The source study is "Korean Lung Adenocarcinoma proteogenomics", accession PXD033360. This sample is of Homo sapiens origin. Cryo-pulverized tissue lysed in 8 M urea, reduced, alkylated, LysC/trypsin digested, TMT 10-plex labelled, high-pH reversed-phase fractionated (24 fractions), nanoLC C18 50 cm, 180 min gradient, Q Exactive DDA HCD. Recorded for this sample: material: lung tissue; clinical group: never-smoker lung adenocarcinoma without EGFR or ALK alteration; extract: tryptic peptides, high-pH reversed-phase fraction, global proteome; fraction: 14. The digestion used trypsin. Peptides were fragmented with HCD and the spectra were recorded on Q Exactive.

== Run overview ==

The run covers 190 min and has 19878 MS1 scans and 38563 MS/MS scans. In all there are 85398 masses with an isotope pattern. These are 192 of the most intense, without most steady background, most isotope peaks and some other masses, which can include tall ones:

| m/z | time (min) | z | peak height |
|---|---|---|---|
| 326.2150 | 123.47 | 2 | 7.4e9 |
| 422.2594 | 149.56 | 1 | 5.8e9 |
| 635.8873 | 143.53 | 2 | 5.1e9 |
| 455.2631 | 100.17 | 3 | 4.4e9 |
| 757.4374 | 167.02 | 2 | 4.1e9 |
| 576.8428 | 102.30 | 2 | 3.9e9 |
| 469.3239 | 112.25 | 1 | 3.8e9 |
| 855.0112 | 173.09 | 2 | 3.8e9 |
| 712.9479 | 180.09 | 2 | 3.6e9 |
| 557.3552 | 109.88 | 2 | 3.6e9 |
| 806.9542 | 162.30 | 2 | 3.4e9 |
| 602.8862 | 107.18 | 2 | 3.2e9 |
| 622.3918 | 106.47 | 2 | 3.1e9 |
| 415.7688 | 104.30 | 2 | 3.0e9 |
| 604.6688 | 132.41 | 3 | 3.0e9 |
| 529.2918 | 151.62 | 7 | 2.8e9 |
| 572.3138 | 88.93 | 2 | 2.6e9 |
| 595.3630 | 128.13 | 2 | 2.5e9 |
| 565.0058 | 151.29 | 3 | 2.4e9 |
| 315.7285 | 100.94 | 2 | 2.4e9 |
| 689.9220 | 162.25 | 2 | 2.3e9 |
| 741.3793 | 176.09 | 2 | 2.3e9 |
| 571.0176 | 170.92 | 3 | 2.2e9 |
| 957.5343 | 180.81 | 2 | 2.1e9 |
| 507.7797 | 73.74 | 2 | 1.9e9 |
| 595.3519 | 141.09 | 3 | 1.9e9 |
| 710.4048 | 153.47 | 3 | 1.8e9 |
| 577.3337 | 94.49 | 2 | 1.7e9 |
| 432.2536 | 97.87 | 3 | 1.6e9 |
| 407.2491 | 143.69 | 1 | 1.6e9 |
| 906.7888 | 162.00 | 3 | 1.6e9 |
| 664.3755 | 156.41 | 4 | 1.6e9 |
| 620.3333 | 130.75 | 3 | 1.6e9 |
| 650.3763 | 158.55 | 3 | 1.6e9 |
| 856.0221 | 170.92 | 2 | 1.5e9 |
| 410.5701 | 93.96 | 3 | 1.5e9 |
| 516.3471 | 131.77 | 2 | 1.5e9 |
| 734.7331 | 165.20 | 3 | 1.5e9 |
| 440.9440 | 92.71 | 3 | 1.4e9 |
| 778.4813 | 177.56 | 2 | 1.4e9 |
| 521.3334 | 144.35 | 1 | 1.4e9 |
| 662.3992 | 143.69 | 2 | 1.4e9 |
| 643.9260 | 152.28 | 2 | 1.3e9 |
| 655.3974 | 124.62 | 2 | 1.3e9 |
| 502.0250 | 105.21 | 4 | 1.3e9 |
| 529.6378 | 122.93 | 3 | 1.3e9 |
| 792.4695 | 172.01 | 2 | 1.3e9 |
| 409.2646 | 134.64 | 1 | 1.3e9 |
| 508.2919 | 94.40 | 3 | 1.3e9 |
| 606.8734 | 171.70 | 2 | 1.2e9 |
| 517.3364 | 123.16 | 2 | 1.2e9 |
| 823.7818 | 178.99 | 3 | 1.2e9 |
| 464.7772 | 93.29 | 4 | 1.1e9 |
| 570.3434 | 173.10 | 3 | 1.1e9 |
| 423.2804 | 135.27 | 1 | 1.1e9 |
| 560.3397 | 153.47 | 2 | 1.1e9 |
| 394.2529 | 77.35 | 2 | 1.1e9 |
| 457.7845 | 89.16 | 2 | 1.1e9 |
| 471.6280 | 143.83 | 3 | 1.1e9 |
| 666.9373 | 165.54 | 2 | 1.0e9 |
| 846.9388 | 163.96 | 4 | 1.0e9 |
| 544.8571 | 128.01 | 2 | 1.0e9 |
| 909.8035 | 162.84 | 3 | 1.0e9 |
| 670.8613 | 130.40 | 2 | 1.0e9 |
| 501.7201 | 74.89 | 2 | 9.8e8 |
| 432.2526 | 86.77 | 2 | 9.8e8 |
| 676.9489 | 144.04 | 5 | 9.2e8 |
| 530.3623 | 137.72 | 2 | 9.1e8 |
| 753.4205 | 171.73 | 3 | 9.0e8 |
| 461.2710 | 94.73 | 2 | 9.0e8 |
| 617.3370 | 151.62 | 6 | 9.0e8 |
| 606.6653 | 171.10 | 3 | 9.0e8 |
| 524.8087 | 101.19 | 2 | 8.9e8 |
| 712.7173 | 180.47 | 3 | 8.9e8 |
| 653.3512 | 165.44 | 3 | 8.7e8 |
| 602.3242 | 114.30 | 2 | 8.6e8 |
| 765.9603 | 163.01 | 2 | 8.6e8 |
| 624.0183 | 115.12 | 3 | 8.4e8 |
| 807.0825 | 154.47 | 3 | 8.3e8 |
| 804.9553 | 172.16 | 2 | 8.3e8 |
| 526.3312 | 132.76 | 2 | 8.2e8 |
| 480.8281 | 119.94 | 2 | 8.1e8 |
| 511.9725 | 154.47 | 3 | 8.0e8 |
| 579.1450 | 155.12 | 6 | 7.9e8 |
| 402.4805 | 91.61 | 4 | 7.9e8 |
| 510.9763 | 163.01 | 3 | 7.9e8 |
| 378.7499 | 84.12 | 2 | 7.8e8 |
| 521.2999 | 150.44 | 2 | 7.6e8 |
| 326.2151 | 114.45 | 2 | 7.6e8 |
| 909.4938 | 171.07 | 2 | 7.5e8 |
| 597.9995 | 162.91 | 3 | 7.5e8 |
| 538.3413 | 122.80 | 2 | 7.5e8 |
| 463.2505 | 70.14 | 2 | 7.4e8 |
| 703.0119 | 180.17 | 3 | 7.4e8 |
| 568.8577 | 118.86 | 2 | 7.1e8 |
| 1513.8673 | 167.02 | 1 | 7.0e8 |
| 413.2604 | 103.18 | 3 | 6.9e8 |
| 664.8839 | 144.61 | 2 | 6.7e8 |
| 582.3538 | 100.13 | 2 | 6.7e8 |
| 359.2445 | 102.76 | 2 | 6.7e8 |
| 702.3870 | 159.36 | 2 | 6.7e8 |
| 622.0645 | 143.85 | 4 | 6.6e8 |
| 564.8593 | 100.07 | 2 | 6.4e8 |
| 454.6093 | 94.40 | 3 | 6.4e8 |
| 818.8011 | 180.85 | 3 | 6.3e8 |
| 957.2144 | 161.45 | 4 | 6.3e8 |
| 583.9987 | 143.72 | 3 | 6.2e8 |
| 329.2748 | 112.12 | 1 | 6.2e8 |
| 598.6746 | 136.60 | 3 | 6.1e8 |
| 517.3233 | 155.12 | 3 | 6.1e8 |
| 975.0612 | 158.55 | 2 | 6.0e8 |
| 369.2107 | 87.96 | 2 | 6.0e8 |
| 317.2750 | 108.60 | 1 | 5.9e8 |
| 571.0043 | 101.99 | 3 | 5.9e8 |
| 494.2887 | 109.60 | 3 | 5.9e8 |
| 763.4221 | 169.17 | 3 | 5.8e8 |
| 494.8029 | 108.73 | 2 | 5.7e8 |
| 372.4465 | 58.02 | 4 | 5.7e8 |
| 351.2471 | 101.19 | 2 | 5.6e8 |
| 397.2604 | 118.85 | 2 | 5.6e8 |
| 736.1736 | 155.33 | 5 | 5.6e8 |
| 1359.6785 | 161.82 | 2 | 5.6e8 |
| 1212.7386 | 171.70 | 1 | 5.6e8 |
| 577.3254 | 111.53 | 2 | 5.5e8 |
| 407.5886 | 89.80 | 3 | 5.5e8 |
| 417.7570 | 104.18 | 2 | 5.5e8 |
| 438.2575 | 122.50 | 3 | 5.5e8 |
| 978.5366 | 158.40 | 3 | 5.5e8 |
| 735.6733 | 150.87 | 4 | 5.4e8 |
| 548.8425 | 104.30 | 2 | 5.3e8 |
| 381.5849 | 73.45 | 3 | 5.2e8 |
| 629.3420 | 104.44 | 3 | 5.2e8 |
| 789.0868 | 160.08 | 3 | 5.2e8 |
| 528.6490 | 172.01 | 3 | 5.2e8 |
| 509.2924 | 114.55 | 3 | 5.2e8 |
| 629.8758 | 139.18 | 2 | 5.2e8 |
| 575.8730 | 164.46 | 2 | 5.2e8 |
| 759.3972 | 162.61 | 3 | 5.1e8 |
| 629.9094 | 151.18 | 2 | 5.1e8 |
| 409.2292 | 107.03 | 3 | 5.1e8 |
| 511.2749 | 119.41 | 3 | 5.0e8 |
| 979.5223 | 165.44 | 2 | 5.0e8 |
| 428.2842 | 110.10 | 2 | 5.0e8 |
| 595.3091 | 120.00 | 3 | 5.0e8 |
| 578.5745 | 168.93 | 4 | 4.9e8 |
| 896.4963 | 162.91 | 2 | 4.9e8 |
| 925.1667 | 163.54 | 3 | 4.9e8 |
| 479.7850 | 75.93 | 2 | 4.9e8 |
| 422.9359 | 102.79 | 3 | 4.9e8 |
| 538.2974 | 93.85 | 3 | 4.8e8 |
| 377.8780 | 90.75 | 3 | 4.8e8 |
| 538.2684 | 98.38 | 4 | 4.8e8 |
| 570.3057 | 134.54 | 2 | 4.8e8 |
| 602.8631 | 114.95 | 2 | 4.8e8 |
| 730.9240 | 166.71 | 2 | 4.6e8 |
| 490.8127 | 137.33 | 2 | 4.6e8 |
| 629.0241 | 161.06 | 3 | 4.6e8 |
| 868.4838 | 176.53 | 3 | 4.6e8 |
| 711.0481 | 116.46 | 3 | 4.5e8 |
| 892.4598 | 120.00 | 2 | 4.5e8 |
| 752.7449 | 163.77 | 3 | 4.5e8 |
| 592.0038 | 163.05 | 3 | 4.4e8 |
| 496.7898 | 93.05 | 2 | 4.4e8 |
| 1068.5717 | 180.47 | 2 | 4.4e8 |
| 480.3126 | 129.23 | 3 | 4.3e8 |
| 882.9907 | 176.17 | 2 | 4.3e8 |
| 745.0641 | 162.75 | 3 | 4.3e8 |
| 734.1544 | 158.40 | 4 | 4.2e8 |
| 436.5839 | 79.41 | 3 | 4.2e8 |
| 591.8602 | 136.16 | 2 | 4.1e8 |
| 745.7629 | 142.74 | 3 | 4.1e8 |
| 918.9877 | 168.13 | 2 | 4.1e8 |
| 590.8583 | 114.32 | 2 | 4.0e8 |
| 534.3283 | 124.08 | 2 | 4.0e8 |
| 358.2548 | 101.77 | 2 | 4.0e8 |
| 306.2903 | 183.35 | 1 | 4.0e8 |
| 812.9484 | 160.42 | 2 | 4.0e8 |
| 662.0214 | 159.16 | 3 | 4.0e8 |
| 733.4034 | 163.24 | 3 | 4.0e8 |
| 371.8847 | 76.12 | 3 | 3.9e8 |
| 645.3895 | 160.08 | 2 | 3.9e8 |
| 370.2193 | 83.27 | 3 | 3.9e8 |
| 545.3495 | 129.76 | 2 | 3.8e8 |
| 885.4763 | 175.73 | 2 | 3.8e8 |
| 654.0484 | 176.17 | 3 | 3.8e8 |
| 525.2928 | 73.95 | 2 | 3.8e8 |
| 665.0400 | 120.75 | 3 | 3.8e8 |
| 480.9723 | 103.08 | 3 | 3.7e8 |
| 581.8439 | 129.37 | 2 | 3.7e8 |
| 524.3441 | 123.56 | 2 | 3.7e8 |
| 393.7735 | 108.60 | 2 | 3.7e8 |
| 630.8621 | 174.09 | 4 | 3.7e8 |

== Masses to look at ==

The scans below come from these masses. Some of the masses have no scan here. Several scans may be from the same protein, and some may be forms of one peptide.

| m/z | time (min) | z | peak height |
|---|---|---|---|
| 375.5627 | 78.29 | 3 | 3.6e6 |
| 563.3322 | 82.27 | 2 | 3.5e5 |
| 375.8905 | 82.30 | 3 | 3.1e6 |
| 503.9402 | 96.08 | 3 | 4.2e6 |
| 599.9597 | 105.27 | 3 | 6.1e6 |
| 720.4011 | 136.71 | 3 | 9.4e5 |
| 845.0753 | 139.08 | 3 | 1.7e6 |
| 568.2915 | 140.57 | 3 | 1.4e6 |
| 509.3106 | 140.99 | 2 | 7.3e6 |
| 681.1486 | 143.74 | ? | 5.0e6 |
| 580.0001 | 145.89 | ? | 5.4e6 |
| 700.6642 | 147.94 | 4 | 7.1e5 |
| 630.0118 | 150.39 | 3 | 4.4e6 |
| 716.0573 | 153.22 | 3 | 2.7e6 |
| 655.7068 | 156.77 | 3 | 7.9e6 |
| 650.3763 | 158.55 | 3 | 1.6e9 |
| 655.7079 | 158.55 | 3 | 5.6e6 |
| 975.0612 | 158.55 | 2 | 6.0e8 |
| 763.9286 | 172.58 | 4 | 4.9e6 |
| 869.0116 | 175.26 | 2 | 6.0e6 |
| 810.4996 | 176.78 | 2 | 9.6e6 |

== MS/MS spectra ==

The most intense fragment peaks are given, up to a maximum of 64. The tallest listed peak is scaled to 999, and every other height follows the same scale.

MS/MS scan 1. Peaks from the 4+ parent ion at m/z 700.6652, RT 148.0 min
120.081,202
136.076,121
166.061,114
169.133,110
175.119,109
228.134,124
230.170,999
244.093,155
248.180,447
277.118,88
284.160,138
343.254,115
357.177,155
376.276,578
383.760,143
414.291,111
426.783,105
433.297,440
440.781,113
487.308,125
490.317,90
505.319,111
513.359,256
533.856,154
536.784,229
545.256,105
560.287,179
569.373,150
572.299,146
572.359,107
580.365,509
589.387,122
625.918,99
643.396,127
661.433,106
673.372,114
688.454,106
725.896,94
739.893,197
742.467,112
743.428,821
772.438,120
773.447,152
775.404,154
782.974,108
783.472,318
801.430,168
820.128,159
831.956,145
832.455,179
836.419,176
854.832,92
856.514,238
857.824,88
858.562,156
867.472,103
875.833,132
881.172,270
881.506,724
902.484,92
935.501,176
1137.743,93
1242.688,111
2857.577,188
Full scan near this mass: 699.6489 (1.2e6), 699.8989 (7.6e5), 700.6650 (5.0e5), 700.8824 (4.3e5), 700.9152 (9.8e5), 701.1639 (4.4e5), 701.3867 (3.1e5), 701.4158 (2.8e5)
Peak assignments: {"376.276": "y1+", "533.856": "y5++", "1137.743": "y6+", "569.373": "y6++", "625.918": "y7++", "661.433": "y8++", "782.974": "y10++", "343.254": "b1+", "414.291": "b2+", "513.359": "b3+", "383.760": "b5++", "440.781": "b6++", "739.893": "b11++", "775.404": "b12++", "831.956": "b13++", "867.472": "b14++", "120.081": "F immonium", "230.170": "cleaved tag", "832.455": "b13++ isotope"}
Proposed sequence: (tmt)-IAVPRNPEENEAIASFVK(tmt)K(tmt)
Assignment confidence: 99%
Alternatives: none close
Protein: Pulmonary surfactant-associated protein A1 (SFTPA1, Q8IWL2) (or a close relative)

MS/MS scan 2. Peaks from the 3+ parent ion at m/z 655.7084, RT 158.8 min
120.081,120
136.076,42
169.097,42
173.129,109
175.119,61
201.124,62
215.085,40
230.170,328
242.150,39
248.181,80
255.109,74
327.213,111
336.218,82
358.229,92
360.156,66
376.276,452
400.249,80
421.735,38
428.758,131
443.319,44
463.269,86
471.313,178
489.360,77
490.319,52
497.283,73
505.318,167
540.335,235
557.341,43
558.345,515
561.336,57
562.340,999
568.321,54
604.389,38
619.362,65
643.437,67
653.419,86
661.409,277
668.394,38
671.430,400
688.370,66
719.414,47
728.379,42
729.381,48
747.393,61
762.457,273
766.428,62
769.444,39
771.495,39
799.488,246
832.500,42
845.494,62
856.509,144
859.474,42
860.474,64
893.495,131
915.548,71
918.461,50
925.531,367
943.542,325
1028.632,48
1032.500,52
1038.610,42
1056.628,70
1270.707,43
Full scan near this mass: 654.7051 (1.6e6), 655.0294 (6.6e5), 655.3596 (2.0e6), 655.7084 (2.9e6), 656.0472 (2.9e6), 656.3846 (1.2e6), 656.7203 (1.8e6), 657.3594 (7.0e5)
Peak assignments: {"376.276": "y1+", "505.318": "y2+", "562.340": "y3+", "661.409": "y4+", "762.457": "y5+", "358.229": "b2+", "471.313": "b3+", "558.345": "b4+", "671.430": "b5+", "799.488": "b6+", "856.509": "b7+", "943.542": "b8+", "1056.628": "b9+", "845.494": "y6-CH4SO+", "540.335": "b4-H2O+", "653.419": "b5-H2O+", "925.531": "b8-H2O+", "1038.610": "b9-H2O+", "443.319": "a3+", "643.437": "a5+", "771.495": "a6+", "915.548": "a8+", "1028.632": "a9+", "173.129": "internal LS-CO", "201.124": "internal LS", "242.150": "internal LQ", "230.170": "cleaved tag"}
Proposed sequence: (tmt)-GALSLQGSIM(ox)TVGEK(tmt)
Assignment confidence: 99%
Alternatives: none close
Protein: Pulmonary surfactant-associated protein A1 (SFTPA1, Q8IWL2) (or a close relative)

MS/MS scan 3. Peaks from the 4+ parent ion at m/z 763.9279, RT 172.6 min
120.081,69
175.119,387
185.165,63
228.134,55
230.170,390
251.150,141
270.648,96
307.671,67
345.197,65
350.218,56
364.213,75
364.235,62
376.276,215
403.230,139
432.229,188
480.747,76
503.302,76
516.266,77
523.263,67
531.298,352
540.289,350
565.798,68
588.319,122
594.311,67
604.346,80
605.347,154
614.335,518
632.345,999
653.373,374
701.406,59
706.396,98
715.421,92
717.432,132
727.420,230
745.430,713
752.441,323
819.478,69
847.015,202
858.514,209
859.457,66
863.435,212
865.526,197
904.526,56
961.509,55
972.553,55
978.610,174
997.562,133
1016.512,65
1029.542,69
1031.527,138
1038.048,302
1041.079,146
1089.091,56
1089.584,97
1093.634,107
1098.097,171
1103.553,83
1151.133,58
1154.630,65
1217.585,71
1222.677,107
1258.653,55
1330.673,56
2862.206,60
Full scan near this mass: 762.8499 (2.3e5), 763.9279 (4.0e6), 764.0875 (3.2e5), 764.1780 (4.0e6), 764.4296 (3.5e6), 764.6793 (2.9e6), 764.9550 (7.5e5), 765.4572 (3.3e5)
Peak assignments: {"175.119": "y1+", "403.230": "y3+", "540.289": "y4+", "270.648": "y4++", "653.373": "y5+", "752.441": "y6+", "865.526": "y7+", "978.610": "y8+", "1093.634": "y9+", "1222.677": "y10+", "847.015": "y12++", "904.526": "y13++", "997.562": "y15++", "1041.079": "y16++", "1098.097": "y17++", "1154.630": "y18++", "345.197": "b1+", "432.229": "b2+", "531.298": "b3+", "632.345": "b4+", "745.430": "b5+", "858.514": "b6+", "972.553": "b7+", "1038.048": "b15++", "1151.133": "b17++", "523.263": "y4-NH3+", "1089.091": "y17-H2O++", "1089.584": "y17-NH3++", "614.335": "b4-H2O+", "727.420": "b5-H2O+", "1029.542": "b15-NH3++", "503.302": "a3+", "604.346": "a4+", "717.432": "a5+", "228.134": "internal LN", "251.150": "internal LH", "350.218": "internal VLH", "364.235": "internal LHL", "715.421": "internal EDK(tmt)I", "230.170": "cleaved tag"}
Proposed sequence: (tmt)-DSVTILNSGEDK(tmt)IEDILVLHLDR
Assignment confidence: 99%
Alternatives: none close
Protein: Inositol polyphosphate 5-phosphatase OCRL (OCRL, Q01968)

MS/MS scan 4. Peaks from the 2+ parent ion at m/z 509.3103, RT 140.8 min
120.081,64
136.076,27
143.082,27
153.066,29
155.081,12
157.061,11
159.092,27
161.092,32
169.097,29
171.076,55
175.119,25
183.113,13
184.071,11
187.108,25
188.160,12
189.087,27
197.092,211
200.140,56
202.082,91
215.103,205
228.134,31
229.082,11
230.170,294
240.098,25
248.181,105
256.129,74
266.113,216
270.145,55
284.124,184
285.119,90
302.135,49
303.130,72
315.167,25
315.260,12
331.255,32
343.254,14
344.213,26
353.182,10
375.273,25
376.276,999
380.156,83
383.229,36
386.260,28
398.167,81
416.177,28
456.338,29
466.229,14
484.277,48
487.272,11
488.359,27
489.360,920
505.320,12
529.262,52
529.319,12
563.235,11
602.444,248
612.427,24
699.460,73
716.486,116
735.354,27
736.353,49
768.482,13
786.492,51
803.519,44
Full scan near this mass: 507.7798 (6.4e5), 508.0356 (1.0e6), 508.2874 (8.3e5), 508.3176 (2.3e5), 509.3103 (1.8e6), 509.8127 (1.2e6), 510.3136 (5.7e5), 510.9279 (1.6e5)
Peak assignments: {"376.276": "y1+", "489.360": "y2+", "602.444": "y3+", "716.486": "y4+", "803.519": "y5+", "215.103": "b2+", "302.135": "b3+", "416.177": "b4+", "529.262": "b5+", "699.460": "y4-NH3+", "786.492": "y5-NH3+", "197.092": "b2-H2O+", "284.124": "b3-H2O+", "398.167": "b4-H2O+", "187.108": "a2+", "161.092": "internal TS-CO", "171.076": "internal TS-H2O", "184.071": "internal SN-H2O", "189.087": "internal TS", "200.140": "internal NL-CO", "202.082": "internal SN", "228.134": "internal NL", "285.119": "internal TSN-H2O", "303.130": "internal TSN", "315.167": "internal SNL", "230.170": "cleaved tag"}
Proposed sequence: (ac)-ATSNLLK(tmt)
Assignment confidence: 99%
Alternatives: none close
Protein: Cullin-5 (CUL5, Q93034)

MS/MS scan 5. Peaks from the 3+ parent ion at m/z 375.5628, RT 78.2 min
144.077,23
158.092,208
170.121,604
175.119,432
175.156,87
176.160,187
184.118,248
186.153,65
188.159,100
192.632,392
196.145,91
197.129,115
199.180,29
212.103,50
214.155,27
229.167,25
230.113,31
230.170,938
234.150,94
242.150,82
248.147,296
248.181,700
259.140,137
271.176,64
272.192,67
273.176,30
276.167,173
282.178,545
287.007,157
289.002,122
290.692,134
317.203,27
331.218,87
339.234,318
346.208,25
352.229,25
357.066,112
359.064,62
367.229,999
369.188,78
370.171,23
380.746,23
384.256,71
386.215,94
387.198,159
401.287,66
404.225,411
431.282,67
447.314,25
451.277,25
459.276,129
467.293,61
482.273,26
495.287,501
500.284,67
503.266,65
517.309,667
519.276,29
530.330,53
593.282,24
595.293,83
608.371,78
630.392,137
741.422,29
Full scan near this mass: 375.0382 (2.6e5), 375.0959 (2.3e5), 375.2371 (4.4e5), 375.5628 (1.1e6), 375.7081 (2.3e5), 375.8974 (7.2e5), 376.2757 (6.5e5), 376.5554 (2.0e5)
Peak assignments: {"175.119": "y1+", "276.167": "y2+", "404.225": "y3+", "517.309": "y4+", "630.392": "y5+", "367.229": "b1+", "184.118": "b1++", "495.287": "b2+", "248.147": "b2++", "608.371": "b3+", "158.092": "y1-NH3+", "259.140": "y2-NH3+", "386.215": "y3-H2O+", "387.198": "y3-NH3+", "500.284": "y4-NH3+", "741.422": "y6-NH3+", "352.229": "b4-H2O++", "339.234": "a1+", "467.293": "a2+", "212.103": "internal QT-H2O", "214.155": "internal QI-CO", "230.113": "internal QT", "242.150": "internal QI", "230.170": "cleaved tag"}
Proposed sequence: (tmt)-HQILQTR
Assignment confidence: 99%
Alternatives: none close
Protein: Pulmonary surfactant-associated protein A1 (SFTPA1, Q8IWL2) (or a close relative)

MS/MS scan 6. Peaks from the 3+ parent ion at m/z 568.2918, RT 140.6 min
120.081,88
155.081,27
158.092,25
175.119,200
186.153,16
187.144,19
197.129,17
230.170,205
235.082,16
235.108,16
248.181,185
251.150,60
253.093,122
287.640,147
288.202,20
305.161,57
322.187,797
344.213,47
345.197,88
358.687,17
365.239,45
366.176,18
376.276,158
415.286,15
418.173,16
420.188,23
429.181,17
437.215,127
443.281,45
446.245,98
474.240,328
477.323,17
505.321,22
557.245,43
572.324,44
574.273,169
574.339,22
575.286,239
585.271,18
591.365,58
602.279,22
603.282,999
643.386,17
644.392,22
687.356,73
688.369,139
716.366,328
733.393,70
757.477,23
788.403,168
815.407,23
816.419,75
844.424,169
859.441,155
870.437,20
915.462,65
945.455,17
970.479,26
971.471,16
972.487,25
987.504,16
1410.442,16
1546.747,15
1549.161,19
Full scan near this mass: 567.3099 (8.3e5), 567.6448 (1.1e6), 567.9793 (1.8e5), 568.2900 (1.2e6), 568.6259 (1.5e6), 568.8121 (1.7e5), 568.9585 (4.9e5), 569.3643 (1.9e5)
Peak assignments: {"175.119": "y1+", "322.187": "y2+", "437.215": "y3+", "574.273": "y4+", "287.640": "y4++", "687.356": "y5+", "788.403": "y6+", "859.441": "y7+", "987.504": "y8+", "345.197": "b1+", "474.240": "b2+", "603.282": "b3+", "716.366": "b4+", "844.424": "b5+", "915.462": "b6+", "158.092": "y1-NH3+", "305.161": "y2-NH3+", "420.188": "y3-NH3+", "557.245": "y4-NH3+", "970.479": "y8-NH3+", "585.271": "b3-H2O+", "446.245": "a2+", "575.286": "a3+", "688.369": "a4+", "251.150": "internal LH", "253.093": "internal HD", "366.176": "internal LHD", "120.081": "F immonium", "230.170": "cleaved tag"}
Proposed sequence: (tmt)-DEELQATLHDFR
Assignment confidence: 99%
Alternatives: none close
Protein: Pulmonary surfactant-associated protein A1 (SFTPA1, Q8IWL2) (or a close relative)

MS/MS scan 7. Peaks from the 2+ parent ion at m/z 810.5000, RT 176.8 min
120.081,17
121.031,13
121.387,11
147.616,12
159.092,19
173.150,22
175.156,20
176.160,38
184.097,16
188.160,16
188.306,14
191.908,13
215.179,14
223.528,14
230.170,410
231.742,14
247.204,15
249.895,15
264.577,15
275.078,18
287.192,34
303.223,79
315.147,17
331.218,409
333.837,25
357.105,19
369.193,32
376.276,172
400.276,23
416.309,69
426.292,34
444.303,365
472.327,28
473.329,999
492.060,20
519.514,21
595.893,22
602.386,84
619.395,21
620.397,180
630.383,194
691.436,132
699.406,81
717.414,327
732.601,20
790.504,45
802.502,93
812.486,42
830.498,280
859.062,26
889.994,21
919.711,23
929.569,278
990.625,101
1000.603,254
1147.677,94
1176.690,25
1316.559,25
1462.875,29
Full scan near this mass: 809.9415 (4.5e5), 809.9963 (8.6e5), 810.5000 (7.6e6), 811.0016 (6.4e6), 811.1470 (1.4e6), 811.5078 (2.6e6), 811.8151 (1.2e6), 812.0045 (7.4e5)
Peak assignments: {"376.276": "y1+", "473.329": "y2+", "620.397": "y3+", "691.436": "y4+", "790.504": "y5+", "990.625": "y7+", "1176.690": "y8+", "331.218": "b1+", "444.303": "b2+", "630.383": "b3+", "717.414": "b4+", "830.498": "b5+", "929.569": "b6+", "1000.603": "b7+", "1147.677": "b8+", "426.292": "b2-H2O+", "699.406": "b4-H2O+", "812.486": "b5-H2O+", "303.223": "a1+", "416.309": "a2+", "602.386": "a3+", "802.502": "a5+", "120.081": "F immonium", "159.092": "W immonium", "230.170": "cleaved tag"}
Proposed sequence: (tmt)-TLWSLVAFPK(tmt)
Assignment confidence: 99%
Alternatives: none close
Protein: Cullin-5 (CUL5, Q93034)

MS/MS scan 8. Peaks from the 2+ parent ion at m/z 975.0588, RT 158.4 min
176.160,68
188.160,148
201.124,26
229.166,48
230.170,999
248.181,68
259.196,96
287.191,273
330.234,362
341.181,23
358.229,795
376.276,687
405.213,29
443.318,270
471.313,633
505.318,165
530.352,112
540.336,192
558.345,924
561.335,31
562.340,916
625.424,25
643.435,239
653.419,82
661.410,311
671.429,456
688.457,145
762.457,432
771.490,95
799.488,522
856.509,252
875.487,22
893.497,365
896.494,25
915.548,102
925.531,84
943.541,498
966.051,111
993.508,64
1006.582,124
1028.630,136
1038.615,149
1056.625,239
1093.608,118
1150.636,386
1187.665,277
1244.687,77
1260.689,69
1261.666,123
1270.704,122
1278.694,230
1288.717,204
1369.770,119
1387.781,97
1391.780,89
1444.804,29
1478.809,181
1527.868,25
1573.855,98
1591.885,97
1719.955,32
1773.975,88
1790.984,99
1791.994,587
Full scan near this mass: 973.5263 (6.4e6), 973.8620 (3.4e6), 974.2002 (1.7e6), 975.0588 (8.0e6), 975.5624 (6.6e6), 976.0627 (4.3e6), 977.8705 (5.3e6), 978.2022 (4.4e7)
Against scan 2, the neutral mass is about 16.00 Da lighter. Recurring here: that scan's b7+, b8+, b9+, y1+, y2+, y3+, y4+ and y5+.
Peak assignments: {"376.276": "y1+", "505.318": "y2+", "562.340": "y3+", "661.410": "y4+", "762.457": "y5+", "893.497": "y6+", "1006.582": "y7+", "1093.608": "y8+", "1150.636": "y9+", "1278.694": "y10+", "1391.780": "y11+", "1478.809": "y12+", "1591.885": "y13+", "287.191": "b1+", "358.229": "b2+", "471.313": "b3+", "558.345": "b4+", "671.429": "b5+", "799.488": "b6+", "856.509": "b7+", "943.541": "b8+", "1056.625": "b9+", "1187.665": "b10+", "1288.717": "b11+", "1387.781": "b12+", "1444.804": "b13+", "1573.855": "b14+", "875.487": "y6-H2O+", "1260.689": "y10-H2O+", "1261.666": "y10-NH3+", "540.336": "b4-H2O+", "653.419": "b5-H2O+", "925.531": "b8-H2O+", "1038.615": "b9-H2O+", "1270.704": "b11-H2O+", "1369.770": "b12-H2O+", "259.196": "a1+", "330.234": "a2+", "443.318": "a3+", "530.352": "a4+", "643.435": "a5+", "771.490": "a6+", "915.548": "a8+", "1028.630": "a9+", "966.051": "parent-H2O++", "201.124": "internal LS", "230.170": "cleaved tag"}
Proposed sequence: (tmt)-GALSLQGSIMTVGEK(tmt)
Assignment confidence: 99%
Alternatives: none close
Protein: Pulmonary surfactant-associated protein A1 (SFTPA1, Q8IWL2) (or a close relative)

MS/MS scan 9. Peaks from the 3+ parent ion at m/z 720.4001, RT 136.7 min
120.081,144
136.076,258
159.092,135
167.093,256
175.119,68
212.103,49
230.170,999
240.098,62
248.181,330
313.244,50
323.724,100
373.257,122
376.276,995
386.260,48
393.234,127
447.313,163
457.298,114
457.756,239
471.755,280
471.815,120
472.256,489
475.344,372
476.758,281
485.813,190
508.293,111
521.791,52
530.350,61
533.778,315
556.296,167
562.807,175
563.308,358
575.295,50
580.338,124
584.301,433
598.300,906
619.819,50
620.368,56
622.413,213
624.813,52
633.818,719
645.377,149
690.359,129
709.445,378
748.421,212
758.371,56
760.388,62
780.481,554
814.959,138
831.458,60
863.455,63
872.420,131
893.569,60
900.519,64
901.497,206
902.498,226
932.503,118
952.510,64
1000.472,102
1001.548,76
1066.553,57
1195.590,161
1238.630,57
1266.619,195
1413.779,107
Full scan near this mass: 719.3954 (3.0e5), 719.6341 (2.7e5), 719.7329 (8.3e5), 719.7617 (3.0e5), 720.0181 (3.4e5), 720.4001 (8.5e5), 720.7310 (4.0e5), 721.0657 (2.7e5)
Peak assignments: {"376.276": "y1+", "475.344": "y2+", "622.413": "y3+", "709.445": "y4+", "780.481": "y5+", "893.569": "y6+", "952.510": "b6+", "476.758": "b6++", "1066.553": "b7+", "533.778": "b7++", "1195.590": "b8+", "598.300": "b8++", "1266.619": "b9+", "633.818": "b9++", "690.359": "b10++", "580.338": "b3-NH3+", "624.813": "b9-H2O++", "760.388": "b12-H2O++", "1238.630": "a9+", "212.103": "internal NP", "120.081": "F immonium", "230.170": "cleaved tag"}
Proposed sequence: (tmt)-PRNPEENEAIASFVK(tmt)
Assignment confidence: 99%
Alternatives: none close
Protein: Pulmonary surfactant-associated protein A1 (SFTPA1, Q8IWL2) (or a close relative)

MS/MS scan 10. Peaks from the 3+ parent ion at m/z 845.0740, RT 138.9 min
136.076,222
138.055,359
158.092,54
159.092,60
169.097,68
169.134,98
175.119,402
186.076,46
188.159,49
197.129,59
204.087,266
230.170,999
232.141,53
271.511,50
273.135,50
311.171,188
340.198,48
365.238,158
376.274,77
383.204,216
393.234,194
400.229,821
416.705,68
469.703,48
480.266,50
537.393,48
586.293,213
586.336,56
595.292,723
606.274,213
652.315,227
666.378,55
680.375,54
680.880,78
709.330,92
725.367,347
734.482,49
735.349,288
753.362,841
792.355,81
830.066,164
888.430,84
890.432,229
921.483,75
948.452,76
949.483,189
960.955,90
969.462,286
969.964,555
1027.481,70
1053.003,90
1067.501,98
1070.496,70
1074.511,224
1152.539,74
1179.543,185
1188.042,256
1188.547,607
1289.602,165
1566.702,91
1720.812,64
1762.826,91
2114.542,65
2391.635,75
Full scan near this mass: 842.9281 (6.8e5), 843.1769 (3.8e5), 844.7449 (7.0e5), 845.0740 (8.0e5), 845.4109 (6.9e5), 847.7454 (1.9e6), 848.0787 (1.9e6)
Peak assignments: {"175.119": "y1+", "232.141": "y2+", "400.229": "y4+", "586.293": "y6+", "735.349": "y12++", "890.432": "y15++", "969.462": "y17++", "1070.496": "y19++", "393.234": "b1+", "480.266": "b2+", "595.292": "b3+", "652.315": "b4+", "753.362": "b5+", "949.483": "b7+", "1179.543": "b19++", "158.092": "y1-NH3+", "383.204": "y4-NH3+", "725.367": "y7-NH3+", "888.430": "y8-NH3+", "1074.511": "y9-NH3+", "1188.547": "y10-NH3+", "1289.602": "y11-NH3+", "1566.702": "y13-NH3+", "1762.826": "y15-NH3+", "960.955": "y17-NH3++", "365.238": "a1+", "921.483": "a7+", "169.097": "internal PA", "169.134": "internal PV-CO", "197.129": "internal PV", "311.171": "internal PVN", "136.076": "Y immonium", "159.092": "W immonium", "230.170": "cleaved tag", "969.964": "y17++ isotope"}
Proposed sequence: (tmt)-YSDGTPVNYTNWYRGEPAGR with an M+1 precursor
Assignment confidence: 99%
Alternatives: none close
Protein: Pulmonary surfactant-associated protein A1 (SFTPA1, Q8IWL2) (or a close relative)

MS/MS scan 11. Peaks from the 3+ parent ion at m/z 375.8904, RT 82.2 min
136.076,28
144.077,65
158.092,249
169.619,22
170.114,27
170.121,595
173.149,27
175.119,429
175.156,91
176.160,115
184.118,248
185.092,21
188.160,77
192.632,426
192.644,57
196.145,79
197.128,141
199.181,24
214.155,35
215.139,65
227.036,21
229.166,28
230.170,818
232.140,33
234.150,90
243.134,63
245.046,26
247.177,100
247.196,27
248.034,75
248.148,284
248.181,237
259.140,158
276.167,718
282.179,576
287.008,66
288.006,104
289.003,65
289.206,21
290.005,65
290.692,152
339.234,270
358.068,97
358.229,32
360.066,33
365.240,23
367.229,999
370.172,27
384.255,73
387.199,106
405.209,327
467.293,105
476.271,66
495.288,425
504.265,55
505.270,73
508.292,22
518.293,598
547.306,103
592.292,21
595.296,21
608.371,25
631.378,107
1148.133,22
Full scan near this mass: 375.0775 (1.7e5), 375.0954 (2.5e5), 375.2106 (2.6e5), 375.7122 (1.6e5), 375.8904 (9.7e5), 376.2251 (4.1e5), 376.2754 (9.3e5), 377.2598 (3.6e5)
Against scan 5, this peptide measures about 0.98 Da heavier. Shared peaks include that scan's b1+, b1++, b2+, b2++, b3+, y1+ and y2+. Shifted by that mass: scan 5's y3+ to 405.209, y4+ to 518.293, y5+ to 631.378.
Peak assignments: {"175.119": "y1+", "276.167": "y2+", "405.209": "y3+", "518.293": "y4+", "631.378": "y5+", "367.229": "b1+", "184.118": "b1++", "495.288": "b2+", "248.148": "b2++", "608.371": "b3+", "158.092": "y1-NH3+", "259.140": "y2-NH3+", "387.199": "y3-H2O+", "339.234": "a1+", "467.293": "a2+", "215.139": "internal LQ(deam)-CO", "243.134": "internal LQ(deam)", "230.170": "cleaved tag"}
Proposed sequence: (tmt)-HQILQ(deam)TR
Assignment confidence: 99%
Alternatives: none close
Protein: Pulmonary surfactant-associated protein A1 (SFTPA1, Q8IWL2) (or a close relative)

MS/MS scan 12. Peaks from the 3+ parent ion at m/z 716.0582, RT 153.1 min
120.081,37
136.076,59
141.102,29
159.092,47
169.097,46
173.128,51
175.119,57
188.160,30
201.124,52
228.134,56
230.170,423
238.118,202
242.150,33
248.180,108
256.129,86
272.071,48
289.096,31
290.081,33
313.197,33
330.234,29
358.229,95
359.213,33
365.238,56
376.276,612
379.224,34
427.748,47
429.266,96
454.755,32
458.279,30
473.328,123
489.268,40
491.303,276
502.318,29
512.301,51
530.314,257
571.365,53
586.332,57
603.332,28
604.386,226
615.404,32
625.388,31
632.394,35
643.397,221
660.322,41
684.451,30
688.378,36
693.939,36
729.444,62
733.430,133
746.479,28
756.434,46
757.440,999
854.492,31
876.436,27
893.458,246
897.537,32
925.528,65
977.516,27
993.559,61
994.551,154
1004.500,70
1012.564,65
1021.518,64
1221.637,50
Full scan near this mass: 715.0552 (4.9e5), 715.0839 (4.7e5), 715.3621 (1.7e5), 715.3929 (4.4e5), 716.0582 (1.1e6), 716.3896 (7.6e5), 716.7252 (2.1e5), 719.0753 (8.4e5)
Peak assignments: {"376.276": "y1+", "491.303": "y2+", "604.386": "y3+", "733.430": "y4+", "893.458": "y5+", "1021.518": "y6+", "1221.637": "y8+", "358.229": "b1+", "429.266": "b2+", "530.314": "b3+", "643.397": "b4+", "757.440": "b5+", "854.492": "b6+", "925.528": "b7+", "1012.564": "b8+", "876.436": "y5-NH3+", "1004.500": "y6-NH3+", "512.301": "b3-H2O+", "625.388": "b4-H2O+", "994.551": "b8-H2O+", "330.234": "a1+", "502.318": "a3+", "615.404": "a4+", "729.444": "a5+", "897.537": "a7+", "141.102": "internal PA-CO", "169.097": "internal PA", "173.128": "internal SL-CO", "201.124": "internal SL", "228.134": "internal LN", "238.118": "internal PAS-H2O", "242.150": "internal LQ", "256.129": "internal PAS", "272.071": "internal C(cam)E-H2O", "289.096": "internal QC(cam)", "290.081": "internal C(cam)E", "230.170": "cleaved tag"}
Proposed sequence: (tmt)-QATLNPASLQC(cam)ELDK(tmt)
Assignment confidence: 99%
Alternatives: none close
Protein: Membrane-spanning 4-domains subfamily A member 6A (MS4A6A, Q9H2W1)

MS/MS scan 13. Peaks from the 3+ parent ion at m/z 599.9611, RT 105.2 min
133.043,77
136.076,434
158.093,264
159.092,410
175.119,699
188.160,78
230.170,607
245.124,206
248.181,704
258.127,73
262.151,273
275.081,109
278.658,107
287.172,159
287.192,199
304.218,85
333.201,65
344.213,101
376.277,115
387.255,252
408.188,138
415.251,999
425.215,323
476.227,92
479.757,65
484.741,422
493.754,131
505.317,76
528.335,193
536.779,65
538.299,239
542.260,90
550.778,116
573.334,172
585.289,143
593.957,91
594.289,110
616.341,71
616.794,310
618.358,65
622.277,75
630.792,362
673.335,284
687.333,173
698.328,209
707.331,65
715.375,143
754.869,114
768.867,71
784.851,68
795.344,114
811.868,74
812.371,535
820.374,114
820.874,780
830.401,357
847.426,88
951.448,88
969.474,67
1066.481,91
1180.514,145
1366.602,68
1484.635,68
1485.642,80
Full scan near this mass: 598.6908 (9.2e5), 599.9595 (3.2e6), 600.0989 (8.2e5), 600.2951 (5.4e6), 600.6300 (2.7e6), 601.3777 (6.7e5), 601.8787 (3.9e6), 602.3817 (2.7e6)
Peak assignments: {"175.119": "y1+", "262.151": "y2+", "425.215": "y3+", "538.299": "y4+", "698.328": "y5+", "812.371": "y6+", "484.741": "y7++", "542.260": "y8++", "287.192": "b1+", "415.251": "b2+", "715.375": "b4+", "830.401": "b5+", "493.754": "b6++", "550.778": "b7++", "630.792": "b8++", "687.333": "b9++", "768.867": "b10++", "158.093": "y1-NH3+", "245.124": "y2-NH3+", "408.188": "y3-NH3+", "795.344": "y6-NH3+", "951.448": "y7-NH3+", "476.227": "y7-NH3++", "1066.481": "y8-NH3+", "1180.514": "y9-NH3+", "1366.602": "y10-NH3+", "969.474": "b6-NH3+", "622.277": "b8-NH3++", "387.255": "a2+", "573.334": "a3+", "593.957": "parent-H2O+++", "594.289": "parent-NH3+++", "275.081": "internal NC(cam)", "133.043": "C(cam) immonium", "136.076": "Y immonium", "159.092": "W immonium", "230.170": "cleaved tag"}
Proposed sequence: (tmt)-GQWNDRNC(cam)LYSR
Assignment confidence: 99%
Alternatives: none close
Protein: Pulmonary surfactant-associated protein A1 (SFTPA1, Q8IWL2) (or a close relative)

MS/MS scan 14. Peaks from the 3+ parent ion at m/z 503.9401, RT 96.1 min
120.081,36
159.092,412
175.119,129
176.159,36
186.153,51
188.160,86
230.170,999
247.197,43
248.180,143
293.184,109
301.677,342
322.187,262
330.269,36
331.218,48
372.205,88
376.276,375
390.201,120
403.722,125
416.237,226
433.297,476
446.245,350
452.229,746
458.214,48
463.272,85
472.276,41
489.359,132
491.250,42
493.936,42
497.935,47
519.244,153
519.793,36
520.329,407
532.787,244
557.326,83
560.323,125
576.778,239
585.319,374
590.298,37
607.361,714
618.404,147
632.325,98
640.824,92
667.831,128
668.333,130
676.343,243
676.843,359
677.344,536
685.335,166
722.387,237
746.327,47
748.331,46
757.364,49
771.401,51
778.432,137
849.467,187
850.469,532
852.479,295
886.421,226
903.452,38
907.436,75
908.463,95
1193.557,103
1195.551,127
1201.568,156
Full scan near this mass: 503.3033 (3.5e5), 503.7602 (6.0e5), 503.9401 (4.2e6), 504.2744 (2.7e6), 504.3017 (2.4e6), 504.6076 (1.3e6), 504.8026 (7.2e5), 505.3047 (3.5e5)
Peak assignments: {"376.276": "y1+", "433.297": "y2+", "520.329": "y3+", "607.361": "y4+", "722.387": "y5+", "908.463": "y6+", "532.787": "y7++", "590.298": "y8++", "331.218": "b1+", "446.245": "b2+", "301.677": "b3++", "903.452": "b5+", "452.229": "b5++", "585.319": "b3-NH3+", "771.401": "b4-NH3+", "886.421": "b5-NH3+", "497.935": "parent-H2O+++", "458.214": "internal DRW", "159.092": "W immonium", "230.170": "cleaved tag"}
Proposed sequence: (tmt)-TDRWDSSGK(tmt)
Assignment confidence: 99%
Alternatives: none close
Protein: Inositol polyphosphate 5-phosphatase OCRL (OCRL, Q01968)

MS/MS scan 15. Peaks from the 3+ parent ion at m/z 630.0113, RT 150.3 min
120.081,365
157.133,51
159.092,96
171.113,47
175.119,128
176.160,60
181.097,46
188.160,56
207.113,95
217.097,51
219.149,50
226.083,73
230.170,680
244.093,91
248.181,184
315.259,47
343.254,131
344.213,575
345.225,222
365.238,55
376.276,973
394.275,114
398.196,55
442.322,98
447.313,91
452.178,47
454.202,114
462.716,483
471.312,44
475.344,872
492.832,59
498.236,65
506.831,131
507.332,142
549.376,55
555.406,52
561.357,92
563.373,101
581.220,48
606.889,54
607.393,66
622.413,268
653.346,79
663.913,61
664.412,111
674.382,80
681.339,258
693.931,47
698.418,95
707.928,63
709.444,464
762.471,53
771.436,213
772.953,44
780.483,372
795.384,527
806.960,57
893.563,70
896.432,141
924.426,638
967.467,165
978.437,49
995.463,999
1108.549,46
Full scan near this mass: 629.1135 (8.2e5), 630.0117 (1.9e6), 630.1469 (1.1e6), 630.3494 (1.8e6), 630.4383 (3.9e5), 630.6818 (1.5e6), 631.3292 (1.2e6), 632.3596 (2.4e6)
Peak assignments: {"376.276": "y1+", "475.344": "y2+", "622.413": "y3+", "709.444": "y4+", "780.483": "y5+", "893.563": "y6+", "344.213": "b1+", "681.339": "b4+", "795.384": "b5+", "924.426": "b6+", "995.463": "b7+", "1108.549": "b8+", "762.471": "y5-H2O+", "978.437": "b7-NH3+", "653.346": "a4+", "896.432": "a6+", "967.467": "a7+", "226.083": "internal EN-H2O", "244.093": "internal EN", "452.178": "internal PE(-h2o)EN", "581.220": "internal PE(-h2o)ENE", "120.081": "F immonium", "230.170": "cleaved tag"}
Proposed sequence: (tmt)-NPE(-h2o)ENEAIASFVK(tmt)
Assignment confidence: 45%
Alternatives: (tmt)-NPEE(-h2o)NEAIASFVK(tmt) 45%
Protein: Pulmonary surfactant-associated protein A1 (SFTPA1, Q8IWL2) (or a close relative)

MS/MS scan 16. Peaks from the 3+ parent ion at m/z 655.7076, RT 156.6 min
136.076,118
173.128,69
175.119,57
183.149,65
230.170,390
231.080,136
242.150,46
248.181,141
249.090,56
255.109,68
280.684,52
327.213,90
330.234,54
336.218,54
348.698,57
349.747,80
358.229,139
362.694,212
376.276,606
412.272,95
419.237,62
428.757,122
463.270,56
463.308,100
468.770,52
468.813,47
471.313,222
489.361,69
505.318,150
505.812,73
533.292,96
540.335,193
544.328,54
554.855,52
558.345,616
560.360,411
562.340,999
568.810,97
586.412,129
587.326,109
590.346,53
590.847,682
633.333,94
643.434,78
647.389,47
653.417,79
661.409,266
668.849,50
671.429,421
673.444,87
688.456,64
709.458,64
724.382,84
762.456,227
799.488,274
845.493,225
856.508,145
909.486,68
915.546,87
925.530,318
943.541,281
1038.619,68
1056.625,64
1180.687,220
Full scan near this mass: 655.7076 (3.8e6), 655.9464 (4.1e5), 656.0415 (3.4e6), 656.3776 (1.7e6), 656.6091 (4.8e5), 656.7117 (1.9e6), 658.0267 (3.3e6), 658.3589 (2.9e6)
The same precursor as scan 2, but 2 min earlier. Recurring here: that scan's b7+, b8+, b9+, y1+, y2+, y3+, y4+ and y5+.
Peak assignments: {"376.276": "y1+", "505.318": "y2+", "562.340": "y3+", "661.409": "y4+", "762.456": "y5+", "909.486": "y6+", "358.229": "b2+", "471.313": "b3+", "558.345": "b4+", "671.429": "b5+", "799.488": "b6+", "856.508": "b7+", "943.541": "b8+", "1056.625": "b9+", "544.328": "y3-H2O+", "845.493": "y6-CH4SO+", "540.335": "b4-H2O+", "653.417": "b5-H2O+", "925.530": "b8-H2O+", "1038.619": "b9-H2O+", "330.234": "a2+", "643.434": "a5+", "915.546": "a8+", "231.080": "internal M(ox)T-H2O", "242.150": "internal LQ", "249.090": "internal M(ox)T", "230.170": "cleaved tag"}
Proposed sequence: (tmt)-GALSLQGSIM(ox)TVGEK(tmt)
Assignment confidence: 99%
Alternatives: none close
Protein: Pulmonary surfactant-associated protein A1 (SFTPA1, Q8IWL2) (or a close relative)

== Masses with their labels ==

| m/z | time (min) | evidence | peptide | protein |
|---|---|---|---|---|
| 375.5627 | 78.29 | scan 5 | (tmt)-HQILQTR | SFTPA1 (or a close relative) |
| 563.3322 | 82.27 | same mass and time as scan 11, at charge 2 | (tmt)-HQILQ(deam)TR | SFTPA1 (or a close relative) |
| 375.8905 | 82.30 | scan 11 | (tmt)-HQILQ(deam)TR | SFTPA1 (or a close relative) |
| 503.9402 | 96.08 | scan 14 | (tmt)-TDRWDSSGK(tmt) | OCRL |
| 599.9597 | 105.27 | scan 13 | (tmt)-GQWNDRNC(cam)LYSR | SFTPA1 (or a close relative) |
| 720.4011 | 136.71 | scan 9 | (tmt)-PRNPEENEAIASFVK(tmt) | SFTPA1 (or a close relative) |
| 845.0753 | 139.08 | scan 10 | (tmt)-YSDGTPVNYTNWYRGEPAGR with an M+1 precursor | SFTPA1 (or a close relative) |
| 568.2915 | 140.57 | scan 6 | (tmt)-DEELQATLHDFR | SFTPA1 (or a close relative) |
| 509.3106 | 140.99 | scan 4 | (ac)-ATSNLLK(tmt) | CUL5 |
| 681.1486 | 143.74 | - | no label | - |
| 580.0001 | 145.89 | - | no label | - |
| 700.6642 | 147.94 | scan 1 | (tmt)-IAVPRNPEENEAIASFVK(tmt)K(tmt) | SFTPA1 (or a close relative) |
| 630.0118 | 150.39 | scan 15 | (tmt)-NPE(-h2o)ENEAIASFVK(tmt) (site uncertain) | SFTPA1 (or a close relative) |
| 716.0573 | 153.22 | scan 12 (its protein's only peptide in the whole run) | (tmt)-QATLNPASLQC(cam)ELDK(tmt) | MS4A6A (rests on one peptide) |
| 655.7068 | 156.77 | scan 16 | (tmt)-GALSLQGSIM(ox)TVGEK(tmt) | SFTPA1 (or a close relative) |
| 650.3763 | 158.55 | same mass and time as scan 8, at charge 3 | (tmt)-GALSLQGSIMTVGEK(tmt) | SFTPA1 (or a close relative) |
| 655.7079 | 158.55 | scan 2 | (tmt)-GALSLQGSIM(ox)TVGEK(tmt) | SFTPA1 (or a close relative) |
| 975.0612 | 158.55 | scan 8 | (tmt)-GALSLQGSIMTVGEK(tmt) | SFTPA1 (or a close relative) |
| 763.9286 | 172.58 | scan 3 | (tmt)-DSVTILNSGEDK(tmt)IEDILVLHLDR | OCRL |
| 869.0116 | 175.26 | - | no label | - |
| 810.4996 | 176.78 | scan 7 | (tmt)-TLWSLVAFPK(tmt) | CUL5 |

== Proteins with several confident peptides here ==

- Scans 1, 2, 5, 6, 8, 9, 10, 11, 13, 15 and 16: 8 peptides of Pulmonary surfactant-associated protein A1 (SFTPA1, Q8IWL2). These scans cover residues 104-137, 162-180, 200-219 and 231-242 of its 248 residues. Each could also come from a close relative.
- Scans 3 and 14: 2 peptides of Inositol polyphosphate 5-phosphatase OCRL (OCRL, Q01968). These scans cover residues 483-491 and 641-663 of its 901 residues.
- Scans 4 and 7: 2 peptides of Cullin-5 (CUL5, Q93034). These scans cover residues 2-8 and 633-642 of its 780 residues.